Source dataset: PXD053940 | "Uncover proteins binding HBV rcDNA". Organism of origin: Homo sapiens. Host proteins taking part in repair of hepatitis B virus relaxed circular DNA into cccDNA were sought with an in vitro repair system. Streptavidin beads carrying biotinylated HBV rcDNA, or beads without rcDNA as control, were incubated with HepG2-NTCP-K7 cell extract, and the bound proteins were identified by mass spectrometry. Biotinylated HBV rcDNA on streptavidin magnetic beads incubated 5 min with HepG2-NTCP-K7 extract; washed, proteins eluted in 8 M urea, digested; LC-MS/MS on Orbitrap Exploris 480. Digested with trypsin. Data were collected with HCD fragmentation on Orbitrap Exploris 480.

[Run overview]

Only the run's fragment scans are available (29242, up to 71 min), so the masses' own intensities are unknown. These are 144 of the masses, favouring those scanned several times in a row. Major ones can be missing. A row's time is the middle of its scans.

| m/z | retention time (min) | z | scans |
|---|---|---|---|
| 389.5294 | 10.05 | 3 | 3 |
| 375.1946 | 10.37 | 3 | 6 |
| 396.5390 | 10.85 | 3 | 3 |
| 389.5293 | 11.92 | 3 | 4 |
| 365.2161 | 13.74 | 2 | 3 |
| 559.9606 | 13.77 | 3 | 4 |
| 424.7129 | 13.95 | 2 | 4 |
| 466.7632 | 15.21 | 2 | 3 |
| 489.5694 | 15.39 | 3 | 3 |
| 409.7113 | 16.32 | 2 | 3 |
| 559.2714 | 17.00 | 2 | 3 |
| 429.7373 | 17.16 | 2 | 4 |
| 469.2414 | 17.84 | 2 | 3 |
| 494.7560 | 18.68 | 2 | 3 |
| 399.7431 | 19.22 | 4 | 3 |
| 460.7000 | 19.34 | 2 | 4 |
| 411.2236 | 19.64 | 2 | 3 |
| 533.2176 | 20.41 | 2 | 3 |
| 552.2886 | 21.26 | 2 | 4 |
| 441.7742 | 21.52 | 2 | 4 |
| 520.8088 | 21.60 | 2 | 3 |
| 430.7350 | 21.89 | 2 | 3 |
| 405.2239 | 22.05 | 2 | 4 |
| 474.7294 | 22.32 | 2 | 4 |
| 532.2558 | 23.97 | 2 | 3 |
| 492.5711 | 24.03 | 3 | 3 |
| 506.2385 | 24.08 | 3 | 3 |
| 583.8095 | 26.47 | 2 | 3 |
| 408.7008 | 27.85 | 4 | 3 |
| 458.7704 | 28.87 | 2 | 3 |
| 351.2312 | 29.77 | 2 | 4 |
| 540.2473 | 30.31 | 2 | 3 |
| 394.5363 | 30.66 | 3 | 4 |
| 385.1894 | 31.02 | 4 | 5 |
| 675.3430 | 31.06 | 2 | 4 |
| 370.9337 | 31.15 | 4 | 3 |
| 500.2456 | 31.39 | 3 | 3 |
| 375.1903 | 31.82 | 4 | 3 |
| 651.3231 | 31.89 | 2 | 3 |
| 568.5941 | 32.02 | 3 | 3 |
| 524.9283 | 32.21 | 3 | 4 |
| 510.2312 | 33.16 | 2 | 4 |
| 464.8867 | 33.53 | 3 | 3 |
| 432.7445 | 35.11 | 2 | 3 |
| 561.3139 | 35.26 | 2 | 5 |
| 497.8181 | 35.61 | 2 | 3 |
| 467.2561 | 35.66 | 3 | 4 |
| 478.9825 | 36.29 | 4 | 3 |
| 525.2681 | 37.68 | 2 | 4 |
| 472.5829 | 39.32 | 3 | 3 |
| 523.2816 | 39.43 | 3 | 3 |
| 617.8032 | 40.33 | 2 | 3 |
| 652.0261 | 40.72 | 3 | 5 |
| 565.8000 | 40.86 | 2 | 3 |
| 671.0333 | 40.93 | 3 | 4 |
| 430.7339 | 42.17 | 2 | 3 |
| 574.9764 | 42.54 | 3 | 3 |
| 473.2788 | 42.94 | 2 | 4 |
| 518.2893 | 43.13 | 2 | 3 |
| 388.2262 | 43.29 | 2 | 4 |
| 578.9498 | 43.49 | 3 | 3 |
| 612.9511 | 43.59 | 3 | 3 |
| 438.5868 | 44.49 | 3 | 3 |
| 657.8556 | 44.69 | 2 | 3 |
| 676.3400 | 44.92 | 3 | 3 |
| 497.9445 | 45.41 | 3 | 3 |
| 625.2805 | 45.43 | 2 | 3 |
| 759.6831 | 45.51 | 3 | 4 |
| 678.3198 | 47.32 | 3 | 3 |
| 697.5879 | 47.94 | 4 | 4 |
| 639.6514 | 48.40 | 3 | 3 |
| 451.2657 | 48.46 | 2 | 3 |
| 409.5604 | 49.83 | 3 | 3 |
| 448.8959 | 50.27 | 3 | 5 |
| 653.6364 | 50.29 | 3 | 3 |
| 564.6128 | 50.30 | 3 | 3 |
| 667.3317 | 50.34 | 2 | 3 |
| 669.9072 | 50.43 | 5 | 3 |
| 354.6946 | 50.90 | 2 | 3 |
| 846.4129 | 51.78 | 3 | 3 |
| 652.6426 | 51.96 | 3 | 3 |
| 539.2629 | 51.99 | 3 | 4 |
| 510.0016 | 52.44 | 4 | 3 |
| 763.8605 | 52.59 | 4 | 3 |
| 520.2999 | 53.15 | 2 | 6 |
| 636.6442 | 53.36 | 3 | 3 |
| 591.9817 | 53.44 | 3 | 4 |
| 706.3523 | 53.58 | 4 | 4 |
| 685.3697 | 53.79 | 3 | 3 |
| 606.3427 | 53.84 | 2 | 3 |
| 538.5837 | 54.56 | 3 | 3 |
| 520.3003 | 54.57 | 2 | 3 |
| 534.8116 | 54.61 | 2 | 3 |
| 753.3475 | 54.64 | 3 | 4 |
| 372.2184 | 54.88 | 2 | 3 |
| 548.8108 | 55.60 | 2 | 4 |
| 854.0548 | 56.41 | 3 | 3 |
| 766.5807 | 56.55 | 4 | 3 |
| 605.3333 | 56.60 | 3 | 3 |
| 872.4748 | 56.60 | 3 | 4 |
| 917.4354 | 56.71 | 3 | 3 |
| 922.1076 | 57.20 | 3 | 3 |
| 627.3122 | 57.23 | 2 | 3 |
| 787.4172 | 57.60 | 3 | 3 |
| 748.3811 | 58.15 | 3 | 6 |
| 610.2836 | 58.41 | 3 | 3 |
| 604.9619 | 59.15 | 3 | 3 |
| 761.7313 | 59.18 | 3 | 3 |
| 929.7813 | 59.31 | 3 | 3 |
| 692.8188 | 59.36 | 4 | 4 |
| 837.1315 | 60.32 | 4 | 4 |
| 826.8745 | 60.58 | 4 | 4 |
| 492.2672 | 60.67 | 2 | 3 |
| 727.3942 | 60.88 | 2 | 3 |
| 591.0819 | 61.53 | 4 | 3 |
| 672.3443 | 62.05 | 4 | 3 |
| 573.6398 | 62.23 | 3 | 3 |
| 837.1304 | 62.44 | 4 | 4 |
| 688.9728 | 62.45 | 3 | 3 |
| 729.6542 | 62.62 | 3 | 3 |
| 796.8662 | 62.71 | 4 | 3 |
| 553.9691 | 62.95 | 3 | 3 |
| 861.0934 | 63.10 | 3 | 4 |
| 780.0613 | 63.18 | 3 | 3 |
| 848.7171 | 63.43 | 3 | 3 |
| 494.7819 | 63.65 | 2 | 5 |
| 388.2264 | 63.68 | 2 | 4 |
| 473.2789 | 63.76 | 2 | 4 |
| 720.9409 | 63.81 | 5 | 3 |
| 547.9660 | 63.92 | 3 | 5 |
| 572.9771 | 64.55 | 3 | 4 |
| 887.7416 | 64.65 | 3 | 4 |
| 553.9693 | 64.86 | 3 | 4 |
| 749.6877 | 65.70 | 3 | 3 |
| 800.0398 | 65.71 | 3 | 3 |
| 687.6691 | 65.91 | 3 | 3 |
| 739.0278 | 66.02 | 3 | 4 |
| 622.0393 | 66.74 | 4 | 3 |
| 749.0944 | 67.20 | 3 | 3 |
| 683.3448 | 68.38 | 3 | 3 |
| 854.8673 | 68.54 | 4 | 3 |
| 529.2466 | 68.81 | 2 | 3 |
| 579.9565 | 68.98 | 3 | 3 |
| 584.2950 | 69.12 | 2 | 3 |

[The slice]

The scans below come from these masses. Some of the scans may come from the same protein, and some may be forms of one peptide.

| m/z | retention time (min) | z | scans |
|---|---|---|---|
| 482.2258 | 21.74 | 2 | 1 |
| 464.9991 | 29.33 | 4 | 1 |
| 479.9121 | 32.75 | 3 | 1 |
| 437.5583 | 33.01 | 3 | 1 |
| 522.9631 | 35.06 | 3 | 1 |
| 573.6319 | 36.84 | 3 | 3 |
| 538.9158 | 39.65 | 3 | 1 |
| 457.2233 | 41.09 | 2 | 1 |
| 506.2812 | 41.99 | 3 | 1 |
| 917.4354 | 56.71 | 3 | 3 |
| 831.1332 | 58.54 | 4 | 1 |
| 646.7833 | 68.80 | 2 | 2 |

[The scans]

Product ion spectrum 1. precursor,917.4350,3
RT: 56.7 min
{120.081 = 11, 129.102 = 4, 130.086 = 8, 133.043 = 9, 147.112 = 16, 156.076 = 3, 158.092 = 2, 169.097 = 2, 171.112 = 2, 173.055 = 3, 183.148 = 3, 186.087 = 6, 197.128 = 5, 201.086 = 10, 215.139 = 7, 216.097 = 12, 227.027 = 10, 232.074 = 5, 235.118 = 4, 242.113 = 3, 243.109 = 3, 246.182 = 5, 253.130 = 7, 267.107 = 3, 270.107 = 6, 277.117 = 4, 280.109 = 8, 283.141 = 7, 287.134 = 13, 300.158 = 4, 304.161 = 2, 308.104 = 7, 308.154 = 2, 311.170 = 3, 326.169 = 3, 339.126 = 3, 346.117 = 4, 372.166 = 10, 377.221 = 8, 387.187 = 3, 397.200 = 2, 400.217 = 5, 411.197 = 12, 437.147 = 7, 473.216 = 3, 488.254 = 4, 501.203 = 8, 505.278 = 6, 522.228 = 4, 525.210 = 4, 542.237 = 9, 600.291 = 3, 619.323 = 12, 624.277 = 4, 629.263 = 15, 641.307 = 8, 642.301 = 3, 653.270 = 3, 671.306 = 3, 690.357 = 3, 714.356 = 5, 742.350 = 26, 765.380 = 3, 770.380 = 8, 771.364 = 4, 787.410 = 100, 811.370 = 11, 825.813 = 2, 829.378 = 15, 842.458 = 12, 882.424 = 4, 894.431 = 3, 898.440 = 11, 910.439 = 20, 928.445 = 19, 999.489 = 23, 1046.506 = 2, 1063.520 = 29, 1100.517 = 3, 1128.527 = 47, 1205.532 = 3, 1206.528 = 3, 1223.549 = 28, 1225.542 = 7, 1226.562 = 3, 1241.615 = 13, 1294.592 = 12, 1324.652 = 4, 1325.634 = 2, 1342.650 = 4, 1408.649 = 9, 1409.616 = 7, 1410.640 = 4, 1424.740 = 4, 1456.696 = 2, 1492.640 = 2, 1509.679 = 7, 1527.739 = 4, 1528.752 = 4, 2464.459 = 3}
Proposed sequence: AYHEQLSVAEITNAC[Carbamidomethyl]FEPANQMVK (confident)
Fragment ions: 120.081 imm F | 129.102 y1-H2O | 130.086 y1-NH3 | 133.043 imm C(cam) | 147.112 y1 | 158.092 internal NA-CO | 169.097 internal PA | 171.112 internal VA | 186.087 internal NA | 197.128 internal IT-H2O | 201.086 internal AE | 215.139 internal IT | 216.097 internal TN | 232.074 internal AC[Carbamidomethyl] | 243.109 internal NQ | 246.182 y2 | 267.107 internal HE | 277.117 internal FE | 280.109 internal C[Carbamidomethyl]F-CO | 283.141 internal PAN | 287.134 internal TNA | 308.104 internal C[Carbamidomethyl]F | 346.117 internal NAC[Carbamidomethyl] | 372.166 b3 | 377.221 y3 | 387.187 internal SVAE | 400.217 internal ITNA | 411.197 internal PANQ | 437.147 internal C[Carbamidomethyl]FE | 473.216 a4 | 488.254 y4-NH3 | 501.203 b4 | 505.278 y4 | 542.237 internal PANQM | 619.323 y5 | 629.263 b5 | 641.307 internal PANQMV | 690.357 y6 | 714.356 a6 | 742.350 b6 | 770.380 y7-NH3 | 787.410 y7 | 811.370 b7-H2O | 829.378 b7 | 898.440 y8-H2O | 910.439 b8-H2O | 928.445 b8 | 999.489 b9 | 1046.506 y9-NH3 | 1063.520 y9 | 1128.527 b10 | 1205.532 y10-H2O | 1206.528 y10-NH3 | 1223.549 y10 | 1241.615 b11 | 1294.592 y11 | 1324.652 b12-H2O | 1325.634 b12-NH3 | 1342.650 b12 | 1456.696 b13 | 1492.640 y13-NH3 | 1509.679 y13 | 1527.739 b14 | 1528.752 b14 M+1

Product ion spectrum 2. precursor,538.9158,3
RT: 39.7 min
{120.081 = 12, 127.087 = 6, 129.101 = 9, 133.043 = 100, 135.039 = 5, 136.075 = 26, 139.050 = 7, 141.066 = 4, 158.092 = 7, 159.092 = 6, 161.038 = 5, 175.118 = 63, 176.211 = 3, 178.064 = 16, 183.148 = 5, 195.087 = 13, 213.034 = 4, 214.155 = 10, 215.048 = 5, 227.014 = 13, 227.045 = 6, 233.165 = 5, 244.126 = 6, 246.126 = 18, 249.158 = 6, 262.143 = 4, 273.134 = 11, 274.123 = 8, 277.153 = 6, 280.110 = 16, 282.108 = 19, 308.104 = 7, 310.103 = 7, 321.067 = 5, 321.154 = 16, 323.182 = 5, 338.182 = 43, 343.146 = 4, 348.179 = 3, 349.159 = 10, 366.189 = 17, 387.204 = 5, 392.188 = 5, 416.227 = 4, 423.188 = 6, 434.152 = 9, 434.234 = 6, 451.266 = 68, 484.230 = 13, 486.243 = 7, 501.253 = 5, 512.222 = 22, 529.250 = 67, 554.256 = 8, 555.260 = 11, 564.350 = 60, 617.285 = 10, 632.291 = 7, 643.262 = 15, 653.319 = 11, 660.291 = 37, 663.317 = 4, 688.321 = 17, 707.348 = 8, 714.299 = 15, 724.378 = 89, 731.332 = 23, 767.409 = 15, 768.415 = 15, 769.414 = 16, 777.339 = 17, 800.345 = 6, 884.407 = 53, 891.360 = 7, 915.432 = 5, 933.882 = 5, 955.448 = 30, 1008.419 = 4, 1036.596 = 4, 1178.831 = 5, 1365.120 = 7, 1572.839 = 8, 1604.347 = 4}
Proposed sequence: HGK[Carbamyl]YMAC[Carbamidomethyl]C[Carbamidomethyl]LLYR (probable)
Fragment ions: 133.043 imm C(cam) | 136.075 imm Y | 158.092 y1-NH3 | 175.118 y1 | 195.087 b2 | 246.126 internal C[Carbamidomethyl]L-CO | 249.158 internal LY-CO | 274.123 internal C[Carbamidomethyl]L | 277.153 internal LY | 321.067 internal C[Carbamidomethyl]C[Carbamidomethyl] | 321.154 y2-NH3 | 338.182 y2 | 348.179 b3-H2O | 349.159 b3-NH3 | 366.189 b3 | 387.204 internal C[Carbamidomethyl]LL | 434.152 internal C[Carbamidomethyl]C[Carbamidomethyl]L | 451.266 y3 | 501.253 a4 | 512.222 b4-NH3 | 529.250 b4 | 564.350 y4 | 643.262 b5-NH3 | 660.291 b5 | 707.348 y5-NH3 | 714.299 b6-NH3 | 724.378 y5 | 731.332 b6 | 884.407 y6 | 891.360 b7 | 955.448 y7

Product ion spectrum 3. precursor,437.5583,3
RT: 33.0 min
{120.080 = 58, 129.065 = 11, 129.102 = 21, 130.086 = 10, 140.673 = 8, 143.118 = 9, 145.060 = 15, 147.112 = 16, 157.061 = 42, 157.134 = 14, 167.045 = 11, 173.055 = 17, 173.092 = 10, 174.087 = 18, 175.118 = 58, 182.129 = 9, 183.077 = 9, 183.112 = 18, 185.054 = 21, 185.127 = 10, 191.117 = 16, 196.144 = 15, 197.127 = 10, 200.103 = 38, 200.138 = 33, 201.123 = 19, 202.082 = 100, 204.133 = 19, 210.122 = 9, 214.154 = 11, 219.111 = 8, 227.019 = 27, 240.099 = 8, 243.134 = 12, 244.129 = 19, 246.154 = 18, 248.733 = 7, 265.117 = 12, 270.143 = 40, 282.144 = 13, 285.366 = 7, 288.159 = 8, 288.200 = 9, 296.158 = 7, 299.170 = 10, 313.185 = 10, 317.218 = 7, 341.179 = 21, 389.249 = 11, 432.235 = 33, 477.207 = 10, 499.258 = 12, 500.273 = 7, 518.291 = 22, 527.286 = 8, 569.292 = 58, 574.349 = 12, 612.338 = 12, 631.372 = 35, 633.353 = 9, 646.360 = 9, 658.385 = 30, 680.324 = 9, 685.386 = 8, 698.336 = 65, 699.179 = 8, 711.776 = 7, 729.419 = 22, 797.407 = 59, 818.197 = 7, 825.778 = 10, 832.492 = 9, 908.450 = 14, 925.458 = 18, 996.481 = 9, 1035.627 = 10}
Proposed sequence: SNLAQVEHWAR (confident)
Fragment ions: 174.087 a2 | 175.118 y1 | 185.054 b2-NH3 | 202.082 b2 | 246.154 y2 | 299.170 internal NLA | 313.185 internal LAQ | 432.235 y3 | 569.292 y4 | 680.324 y5-H2O | 698.336 y5 | 797.407 y6 | 908.450 y7-NH3 | 925.458 y7 | 996.481 y8

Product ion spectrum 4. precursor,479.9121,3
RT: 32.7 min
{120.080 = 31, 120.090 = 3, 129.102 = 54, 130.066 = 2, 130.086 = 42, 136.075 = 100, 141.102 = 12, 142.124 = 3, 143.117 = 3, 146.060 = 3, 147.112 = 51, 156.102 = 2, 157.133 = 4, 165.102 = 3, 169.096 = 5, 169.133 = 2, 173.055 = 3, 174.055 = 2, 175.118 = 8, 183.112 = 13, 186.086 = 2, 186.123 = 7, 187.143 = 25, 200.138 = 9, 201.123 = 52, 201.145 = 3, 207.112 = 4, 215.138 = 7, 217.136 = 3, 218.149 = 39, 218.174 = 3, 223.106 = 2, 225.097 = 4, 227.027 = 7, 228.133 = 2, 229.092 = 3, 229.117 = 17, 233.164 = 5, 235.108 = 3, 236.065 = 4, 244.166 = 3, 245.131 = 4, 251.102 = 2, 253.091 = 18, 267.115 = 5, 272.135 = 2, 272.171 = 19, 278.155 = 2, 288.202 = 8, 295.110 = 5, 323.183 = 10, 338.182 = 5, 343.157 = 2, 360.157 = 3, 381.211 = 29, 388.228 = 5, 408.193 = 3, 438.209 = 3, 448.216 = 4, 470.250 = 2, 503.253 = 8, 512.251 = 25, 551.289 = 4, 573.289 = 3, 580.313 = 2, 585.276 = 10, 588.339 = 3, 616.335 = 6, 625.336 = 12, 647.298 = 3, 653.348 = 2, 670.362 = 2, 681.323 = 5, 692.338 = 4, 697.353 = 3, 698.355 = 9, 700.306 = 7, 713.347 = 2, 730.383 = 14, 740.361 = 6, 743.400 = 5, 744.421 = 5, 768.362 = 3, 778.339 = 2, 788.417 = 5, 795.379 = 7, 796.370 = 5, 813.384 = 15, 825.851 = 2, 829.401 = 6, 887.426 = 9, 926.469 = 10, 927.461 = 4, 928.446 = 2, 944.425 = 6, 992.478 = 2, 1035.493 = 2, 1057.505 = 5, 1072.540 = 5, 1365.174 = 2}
Proposed sequence: LDHK[Carbamidomethyl]FDLMYAK (possible); LDH[Carbamidomethyl]KFDLMYAK (unlikely); [Carbamidomethyl]-LDHKFDLMYAK (unlikely)
Fragment ions, assuming the first: 120.080 imm F | 129.102 y1-H2O | 130.086 y1-NH3 | 136.075 imm Y | 147.112 y1 | 200.138 y2-H2O | 201.123 a2 | 207.112 internal YA-CO | 217.136 internal LM-CO | 218.149 y2 | 225.097 internal DH-CO | 229.117 b2 | 235.108 internal YA | 245.131 internal LM | 253.091 internal DH | 267.115 internal MY-CO | 295.110 internal MY | 323.183 internal HK[Carbamidomethyl] | 338.182 a3 | 360.157 internal DLM | 381.211 y3 | 408.193 internal LMY | 438.209 internal DHK[Carbamidomethyl] | 448.216 internal K[Carbamidomethyl]FD | 470.250 internal HK[Carbamidomethyl]F | 512.251 y4 | 551.289 b4 | 585.276 internal DHK[Carbamidomethyl]F | 625.336 y5 | 670.362 a5 | 681.323 b5-NH3 | 698.355 b5 | 740.361 y6 | 795.379 b6-H2O | 813.384 b6 | 887.426 y7 | 926.469 b7 | 1057.505 b8 | 1072.540 y8

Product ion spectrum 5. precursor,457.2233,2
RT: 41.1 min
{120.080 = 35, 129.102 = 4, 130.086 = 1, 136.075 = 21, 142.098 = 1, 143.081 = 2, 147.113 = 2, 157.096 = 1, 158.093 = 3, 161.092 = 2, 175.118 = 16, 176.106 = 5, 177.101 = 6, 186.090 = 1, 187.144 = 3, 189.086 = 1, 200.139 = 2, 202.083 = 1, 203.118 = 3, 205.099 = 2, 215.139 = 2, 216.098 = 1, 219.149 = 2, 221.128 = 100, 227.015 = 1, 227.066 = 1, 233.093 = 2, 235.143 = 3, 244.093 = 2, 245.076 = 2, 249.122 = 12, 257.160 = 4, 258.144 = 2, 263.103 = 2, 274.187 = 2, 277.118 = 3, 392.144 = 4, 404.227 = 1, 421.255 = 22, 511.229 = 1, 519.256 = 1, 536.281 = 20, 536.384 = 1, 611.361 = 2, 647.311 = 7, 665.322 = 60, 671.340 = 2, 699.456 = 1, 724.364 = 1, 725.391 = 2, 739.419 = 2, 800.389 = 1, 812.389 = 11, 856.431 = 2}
Proposed sequence: TFEDFVR (confident)
Fragment ions: 120.080 imm F | 158.093 y1-NH3 | 175.118 y1 | 221.128 a2 | 227.066 internal ED-H2O | 245.076 internal ED | 249.122 b2 | 257.160 y2-NH3 | 263.103 internal DF | 274.187 y2 | 277.118 internal FE | 392.144 internal FED | 404.227 y3-NH3 | 421.255 y3 | 519.256 y4-NH3 | 536.281 y4 | 647.311 y5-H2O | 665.322 y5 | 812.389 y6

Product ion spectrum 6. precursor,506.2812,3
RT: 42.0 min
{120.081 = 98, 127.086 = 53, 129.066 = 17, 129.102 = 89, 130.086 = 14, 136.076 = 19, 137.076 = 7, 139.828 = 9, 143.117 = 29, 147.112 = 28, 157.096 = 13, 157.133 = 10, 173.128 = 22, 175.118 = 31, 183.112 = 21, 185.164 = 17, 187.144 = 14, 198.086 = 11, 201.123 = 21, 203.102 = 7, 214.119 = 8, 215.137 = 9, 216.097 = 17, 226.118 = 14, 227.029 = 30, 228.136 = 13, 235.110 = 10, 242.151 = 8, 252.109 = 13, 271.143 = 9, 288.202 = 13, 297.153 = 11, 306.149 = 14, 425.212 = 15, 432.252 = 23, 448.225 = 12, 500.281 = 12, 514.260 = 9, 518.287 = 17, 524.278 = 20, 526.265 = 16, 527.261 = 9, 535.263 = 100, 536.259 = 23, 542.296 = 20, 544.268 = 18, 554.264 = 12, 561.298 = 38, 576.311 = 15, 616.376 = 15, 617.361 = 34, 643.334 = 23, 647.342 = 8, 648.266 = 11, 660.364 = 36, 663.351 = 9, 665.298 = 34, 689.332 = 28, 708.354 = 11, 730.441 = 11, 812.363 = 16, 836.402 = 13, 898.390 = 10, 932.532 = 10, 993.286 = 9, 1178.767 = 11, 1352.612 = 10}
Proposed sequence: AGVNTVTTLVENK[Carbamyl]K (probable)
Fragment ions: 129.066 b2 | 129.102 y1-H2O | 130.086 y1-NH3 | 147.112 y1 | 228.136 b3 | 425.212 b5-H2O | 432.252 y3 | 500.281 parent-H2O+++ | 514.260 internal VENK[Carbamyl] | 524.278 b6-H2O | 542.296 b6 | 544.268 y4-NH3 | 561.298 y4 | 643.334 b7 | 660.364 y5

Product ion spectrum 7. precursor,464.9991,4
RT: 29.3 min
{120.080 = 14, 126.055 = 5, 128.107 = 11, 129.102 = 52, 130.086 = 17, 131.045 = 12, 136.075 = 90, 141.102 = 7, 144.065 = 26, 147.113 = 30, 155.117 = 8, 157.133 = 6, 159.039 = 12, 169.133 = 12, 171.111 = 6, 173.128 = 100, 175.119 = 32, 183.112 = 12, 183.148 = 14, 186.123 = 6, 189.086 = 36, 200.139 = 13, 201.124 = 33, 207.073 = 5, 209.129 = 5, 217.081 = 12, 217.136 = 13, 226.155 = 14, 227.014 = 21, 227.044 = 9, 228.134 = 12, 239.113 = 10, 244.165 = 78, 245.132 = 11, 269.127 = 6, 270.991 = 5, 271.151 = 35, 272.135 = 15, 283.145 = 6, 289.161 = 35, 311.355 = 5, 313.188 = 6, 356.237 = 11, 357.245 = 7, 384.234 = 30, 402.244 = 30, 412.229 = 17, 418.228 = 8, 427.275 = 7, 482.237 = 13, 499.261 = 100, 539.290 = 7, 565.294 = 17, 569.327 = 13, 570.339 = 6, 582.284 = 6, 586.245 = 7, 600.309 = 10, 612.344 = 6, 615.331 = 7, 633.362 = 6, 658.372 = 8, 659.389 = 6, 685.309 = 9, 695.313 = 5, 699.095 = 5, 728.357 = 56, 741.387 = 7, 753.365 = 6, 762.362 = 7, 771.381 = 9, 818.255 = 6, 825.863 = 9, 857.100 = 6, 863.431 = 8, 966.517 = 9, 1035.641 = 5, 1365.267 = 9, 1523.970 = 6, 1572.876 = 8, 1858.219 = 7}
Proposed sequence: RNLDIERPT[Dehydrated]YTNLNR (probable)
Fragment ions: 136.075 imm Y | 175.119 y1 | 271.151 b2 | 272.135 y2-NH3 | 289.161 y2 | 356.237 a3 | 384.234 b3 | 402.244 y3 | 482.237 b4-NH3 | 499.261 b4 | 539.290 b9++ | 600.309 y5-NH3 | 612.344 b5 | 741.387 b6 | 863.431 y7

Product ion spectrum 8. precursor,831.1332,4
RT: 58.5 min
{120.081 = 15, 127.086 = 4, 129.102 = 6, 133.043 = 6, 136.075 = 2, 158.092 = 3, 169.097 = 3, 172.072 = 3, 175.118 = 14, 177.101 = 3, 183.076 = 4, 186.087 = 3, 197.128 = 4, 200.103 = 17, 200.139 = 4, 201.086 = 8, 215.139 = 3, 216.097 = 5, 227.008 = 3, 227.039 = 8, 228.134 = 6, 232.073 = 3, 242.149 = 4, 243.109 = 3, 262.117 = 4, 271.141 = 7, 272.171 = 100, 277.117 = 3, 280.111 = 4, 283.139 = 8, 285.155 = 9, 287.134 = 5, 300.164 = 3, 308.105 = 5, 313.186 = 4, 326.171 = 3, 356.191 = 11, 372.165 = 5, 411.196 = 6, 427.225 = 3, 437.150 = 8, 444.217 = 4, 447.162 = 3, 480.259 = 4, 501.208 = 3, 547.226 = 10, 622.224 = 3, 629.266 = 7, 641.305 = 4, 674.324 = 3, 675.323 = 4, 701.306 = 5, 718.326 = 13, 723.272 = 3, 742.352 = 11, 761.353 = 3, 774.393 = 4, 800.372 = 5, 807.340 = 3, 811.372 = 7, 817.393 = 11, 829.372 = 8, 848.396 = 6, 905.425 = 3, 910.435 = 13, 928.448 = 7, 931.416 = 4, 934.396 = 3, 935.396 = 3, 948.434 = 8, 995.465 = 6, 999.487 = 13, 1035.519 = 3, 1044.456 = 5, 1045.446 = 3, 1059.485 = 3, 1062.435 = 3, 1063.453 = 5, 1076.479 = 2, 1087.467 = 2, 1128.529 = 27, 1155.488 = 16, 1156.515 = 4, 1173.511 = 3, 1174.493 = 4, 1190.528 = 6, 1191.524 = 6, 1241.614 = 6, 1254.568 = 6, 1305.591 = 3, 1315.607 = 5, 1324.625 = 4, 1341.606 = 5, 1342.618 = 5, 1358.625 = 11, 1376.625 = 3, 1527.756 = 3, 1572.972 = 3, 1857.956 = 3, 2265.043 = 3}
Compared with scan 1, this peptide measures about 571.22 Da heavier. The peaks in common include that scan's b4, b5, b6, b7, b8, b9, b10 and b11. Shifted by that mass: scan 1's y1 to 718.326 (y5 here), y2 to 817.393 (y6 here), y3 to 948.434 (y7 here), y5 to 1190.528 (y9 here), y7 to 1358.625 (y11 here).
Proposed sequence: AYHEQLSVAEITNAC[Carbamidomethyl]FEPANQMVK[Carbamyl]C[Carbamidomethyl]DPR (probable)
Fragment ions: 120.081 imm F | 133.043 imm C(cam) | 136.075 imm Y | 158.092 y1-NH3 | 169.097 internal PA | 175.118 y1 | 183.076 internal AE-H2O | 186.087 internal NA | 197.128 internal IT-H2O | 201.086 internal AE | 215.139 internal IT | 216.097 internal TN | 232.073 internal AC[Carbamidomethyl] | 242.149 internal QL | 243.109 internal NQ | 272.171 y2 | 277.117 internal FE | 280.111 internal C[Carbamidomethyl]F-CO | 283.139 internal PAN | 287.134 internal TNA | 308.105 internal C[Carbamidomethyl]F | 372.165 b3 | 411.196 internal PANQ | 437.150 internal C[Carbamidomethyl]FE | 447.162 internal K[Carbamyl]C[Carbamidomethyl]D | 501.208 b4 | 547.226 y4 | 629.266 b5 | 641.305 internal PANQMV | 701.306 y5-NH3 | 718.326 y5 | 742.352 b6 | 800.372 y6-NH3 | 811.372 b7-H2O | 817.393 y6 | 829.372 b7 | 910.435 b8-H2O | 928.448 b8 | 931.416 y7-NH3 | 948.434 y7 | 999.487 b9 | 1128.529 b10 | 1173.511 y9-NH3 | 1190.528 y9 | 1191.524 y9 M+1 | 1241.614 b11 | 1341.606 y11-NH3 | 1342.618 y11-NH3 M+1 | 1358.625 y11

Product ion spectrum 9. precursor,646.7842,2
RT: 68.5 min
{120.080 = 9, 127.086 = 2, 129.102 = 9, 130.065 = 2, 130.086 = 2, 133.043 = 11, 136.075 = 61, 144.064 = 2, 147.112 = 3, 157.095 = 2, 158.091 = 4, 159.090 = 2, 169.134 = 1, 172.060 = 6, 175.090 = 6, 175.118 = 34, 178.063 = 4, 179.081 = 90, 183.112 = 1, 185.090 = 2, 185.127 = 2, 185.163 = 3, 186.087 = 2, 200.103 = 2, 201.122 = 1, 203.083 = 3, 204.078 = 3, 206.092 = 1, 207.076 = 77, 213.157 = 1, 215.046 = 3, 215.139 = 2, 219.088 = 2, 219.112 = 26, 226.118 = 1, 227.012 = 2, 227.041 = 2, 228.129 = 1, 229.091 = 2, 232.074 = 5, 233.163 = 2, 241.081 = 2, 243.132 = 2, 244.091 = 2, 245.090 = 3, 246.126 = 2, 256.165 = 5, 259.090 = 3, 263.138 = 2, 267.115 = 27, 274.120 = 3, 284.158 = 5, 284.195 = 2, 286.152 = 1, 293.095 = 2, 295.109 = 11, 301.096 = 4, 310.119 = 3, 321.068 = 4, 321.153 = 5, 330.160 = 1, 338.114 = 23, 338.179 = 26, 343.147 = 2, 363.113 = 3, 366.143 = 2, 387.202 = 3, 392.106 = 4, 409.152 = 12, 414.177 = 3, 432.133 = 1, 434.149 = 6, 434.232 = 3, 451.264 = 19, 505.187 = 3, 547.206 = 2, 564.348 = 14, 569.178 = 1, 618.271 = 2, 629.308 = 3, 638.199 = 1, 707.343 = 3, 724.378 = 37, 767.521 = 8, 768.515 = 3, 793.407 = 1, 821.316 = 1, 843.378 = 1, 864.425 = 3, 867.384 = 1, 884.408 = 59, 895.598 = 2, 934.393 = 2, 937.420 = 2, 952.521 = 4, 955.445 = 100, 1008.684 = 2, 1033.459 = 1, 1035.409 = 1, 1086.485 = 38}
Relative to scan 2, this peptide measures about 322.17 Da lighter. Shared peaks include scan 2's y1, y2, y3, y4, y5, y6 and y7. Moved by the same mass: that scan's b4 to 207.076 (b1 here), b5 to 338.114 (b2 here), b6 to 409.152 (b3 here), b7 to 569.178 (b4 here).
Proposed sequence: [Carbamyl]-YMAC[Carbamidomethyl]C[Carbamidomethyl]LLYR (probable)
Fragment ions: 133.043 imm C(cam) | 136.075 imm Y | 158.091 y1-NH3 | 175.090 internal MA-CO | 175.118 y1 | 179.081 a1 | 203.083 internal MA | 204.078 internal AC[Carbamidomethyl]-CO | 207.076 b1 | 232.074 internal AC[Carbamidomethyl] | 246.126 internal C[Carbamidomethyl]L-CO | 274.120 internal C[Carbamidomethyl]L | 310.119 a2 | 321.068 internal C[Carbamidomethyl]C[Carbamidomethyl] | 321.153 y2-NH3 | 338.114 b2 | 338.179 y2 | 363.113 internal MAC[Carbamidomethyl] | 387.202 internal C[Carbamidomethyl]LL | 392.106 internal AC[Carbamidomethyl]C[Carbamidomethyl] | 409.152 b3 | 434.149 internal C[Carbamidomethyl]C[Carbamidomethyl]L | 451.264 y3 | 505.187 internal AC[Carbamidomethyl]C[Carbamidomethyl]L | 564.348 y4 | 569.178 b4 | 724.378 y5 | 867.384 y6-NH3 | 884.408 y6 | 955.445 y7 | 1086.485 y8

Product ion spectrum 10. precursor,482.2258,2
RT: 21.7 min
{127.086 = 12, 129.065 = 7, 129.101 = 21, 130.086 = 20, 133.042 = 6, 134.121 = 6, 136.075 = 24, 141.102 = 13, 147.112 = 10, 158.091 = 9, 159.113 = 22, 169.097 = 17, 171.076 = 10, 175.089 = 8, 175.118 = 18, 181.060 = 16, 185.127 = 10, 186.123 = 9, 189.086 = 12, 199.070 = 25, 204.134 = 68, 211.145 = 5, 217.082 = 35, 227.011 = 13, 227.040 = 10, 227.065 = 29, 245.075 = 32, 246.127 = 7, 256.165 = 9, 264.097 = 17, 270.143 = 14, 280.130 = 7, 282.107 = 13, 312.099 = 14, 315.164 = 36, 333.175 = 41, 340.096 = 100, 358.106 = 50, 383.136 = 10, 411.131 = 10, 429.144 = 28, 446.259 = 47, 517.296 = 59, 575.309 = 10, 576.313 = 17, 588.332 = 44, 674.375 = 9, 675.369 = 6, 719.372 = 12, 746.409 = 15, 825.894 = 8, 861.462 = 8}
Proposed sequence: EDMAALE[Carbamidomethyl]K (likely); EDMAALEK[Carbamidomethyl] (unlikely)
Fragment ions, assuming the first: 129.101 y1-H2O | 130.086 y1-NH3 | 147.112 y1 | 185.127 internal AL | 217.082 a2 | 227.065 b2-H2O | 245.075 b2 | 256.165 internal AAL | 315.164 y2-H2O | 333.175 y2 | 358.106 b3-H2O | 429.144 b4-H2O | 446.259 y3 | 517.296 y4 | 588.332 y5 | 719.372 y6

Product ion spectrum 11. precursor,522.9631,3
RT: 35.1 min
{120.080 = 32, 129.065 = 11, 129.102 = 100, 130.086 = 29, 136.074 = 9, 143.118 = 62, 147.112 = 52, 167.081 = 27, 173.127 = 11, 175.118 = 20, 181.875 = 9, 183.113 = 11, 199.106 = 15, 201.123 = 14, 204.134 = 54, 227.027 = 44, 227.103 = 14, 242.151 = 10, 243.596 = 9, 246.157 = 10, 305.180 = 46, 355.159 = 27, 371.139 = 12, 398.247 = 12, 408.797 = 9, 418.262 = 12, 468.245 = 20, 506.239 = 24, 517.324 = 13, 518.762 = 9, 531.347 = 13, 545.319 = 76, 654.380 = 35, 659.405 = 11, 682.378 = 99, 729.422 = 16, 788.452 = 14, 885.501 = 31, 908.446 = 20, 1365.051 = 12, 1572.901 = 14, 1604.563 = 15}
Proposed sequence: RQLFHPEQLITGK (possible); RQIFHPEQLITGK (possible)
Fragment ions, assuming the first: 120.080 imm F | 129.102 y1-H2O | 130.086 y1-NH3 | 147.112 y1 | 199.106 internal PE-CO | 201.123 y4-NH3++ | 204.134 y2 | 227.103 internal PE | 305.180 y3 | 355.159 internal PEQ | 398.247 b3 | 418.262 y4 | 468.245 internal PEQL | 517.324 a4 | 518.762 b8++ | 531.347 y5 | 545.319 b4 | 654.380 a5 | 659.405 y6 | 682.378 b5 | 788.452 y7 | 885.501 y8

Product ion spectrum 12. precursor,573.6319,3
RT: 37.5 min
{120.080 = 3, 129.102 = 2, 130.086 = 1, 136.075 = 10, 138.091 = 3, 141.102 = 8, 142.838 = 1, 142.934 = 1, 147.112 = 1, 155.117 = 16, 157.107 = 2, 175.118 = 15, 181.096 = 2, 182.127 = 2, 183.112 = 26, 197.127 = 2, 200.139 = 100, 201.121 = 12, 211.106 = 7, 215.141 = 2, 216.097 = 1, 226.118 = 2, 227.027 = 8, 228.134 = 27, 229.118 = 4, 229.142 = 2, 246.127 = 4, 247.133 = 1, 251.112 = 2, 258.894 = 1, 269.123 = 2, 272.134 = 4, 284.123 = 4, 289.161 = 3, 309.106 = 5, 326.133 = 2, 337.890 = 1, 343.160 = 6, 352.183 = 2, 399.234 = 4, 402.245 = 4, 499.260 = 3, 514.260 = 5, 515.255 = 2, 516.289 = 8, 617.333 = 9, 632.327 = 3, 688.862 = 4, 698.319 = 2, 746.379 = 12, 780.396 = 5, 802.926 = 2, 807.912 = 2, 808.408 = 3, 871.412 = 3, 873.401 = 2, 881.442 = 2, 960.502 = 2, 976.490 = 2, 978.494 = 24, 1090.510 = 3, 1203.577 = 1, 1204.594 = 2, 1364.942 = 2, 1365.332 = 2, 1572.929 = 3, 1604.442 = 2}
Against scan 7, this peptide measures about 138.09 Da lighter. Recurring here: that scan's y1, y2 and y3.
Proposed sequence: NLDIERPTYTNLNR (confident)
Fragment ions: 136.075 imm Y | 157.107 y1-H2O | 175.118 y1 | 200.139 a2 | 201.121 internal LD-CO | 211.106 b2-NH3 | 216.097 internal TN | 228.134 b2 | 229.118 internal LD | 272.134 y2-NH3 | 289.161 y2 | 326.133 b3-NH3 | 343.160 b3 | 399.234 internal IER | 402.245 y3 | 499.260 y4-NH3 | 514.260 internal DIER | 516.289 y4 | 617.333 y5 | 632.327 y10++ | 688.862 y11++ | 746.379 y12++ | 780.396 y6 | 802.926 y13++ | 881.442 y7 | 960.502 y8-H2O | 978.494 y8 | 1203.577 b10

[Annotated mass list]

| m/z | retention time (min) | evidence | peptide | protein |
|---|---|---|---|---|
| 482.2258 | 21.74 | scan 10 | EDMAALE[Carbamidomethyl]K (uncertain) | TUBA1A (or a close relative), if the peptide is right |
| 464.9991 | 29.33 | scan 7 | RNLDIERPT[Dehydrated]YTNLNR | TUBA1A (or a close relative) |
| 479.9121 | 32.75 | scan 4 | LDHK[Carbamidomethyl]FDLMYAK (uncertain) | TUBA1A (or a close relative), if the peptide is right |
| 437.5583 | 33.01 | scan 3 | SNLAQVEHWAR | PLEKHA7 |
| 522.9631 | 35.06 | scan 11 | RQLFHPEQLITGK (I or L uncertain) | TUBA1A (or a close relative) |
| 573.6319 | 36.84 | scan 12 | NLDIERPTYTNLNR | TUBA1A (or a close relative) |
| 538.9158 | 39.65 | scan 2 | HGK[Carbamyl]YMAC[Carbamidomethyl]C[Carbamidomethyl]LLYR | TUBA1A (or a close relative) |
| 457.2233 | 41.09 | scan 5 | TFEDFVR | ACACA |
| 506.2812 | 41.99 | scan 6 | AGVNTVTTLVENK[Carbamyl]K | RPL7A |
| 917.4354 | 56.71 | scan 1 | AYHEQLSVAEITNAC[Carbamidomethyl]FEPANQMVK | TUBA1A (or a close relative) |
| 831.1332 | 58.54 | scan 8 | AYHEQLSVAEITNAC[Carbamidomethyl]FEPANQMVK[Carbamyl]C[Carbamidomethyl]DPR | TUBA1A (or a close relative) |
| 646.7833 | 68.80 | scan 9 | [Carbamyl]-YMAC[Carbamidomethyl]C[Carbamidomethyl]LLYR | TUBA1A (or a close relative) |

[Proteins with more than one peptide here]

- Scans 1, 2, 7, 8, 9, 11 and 12: 7 peptides of Tubulin alpha-1A chain (TUBA1A, Q71U36). These scans cover residues 84-96, 215-229 and 281-320 of its 451 residues. Each could also come from a close relative. Scans 4 and 10 may belong here too.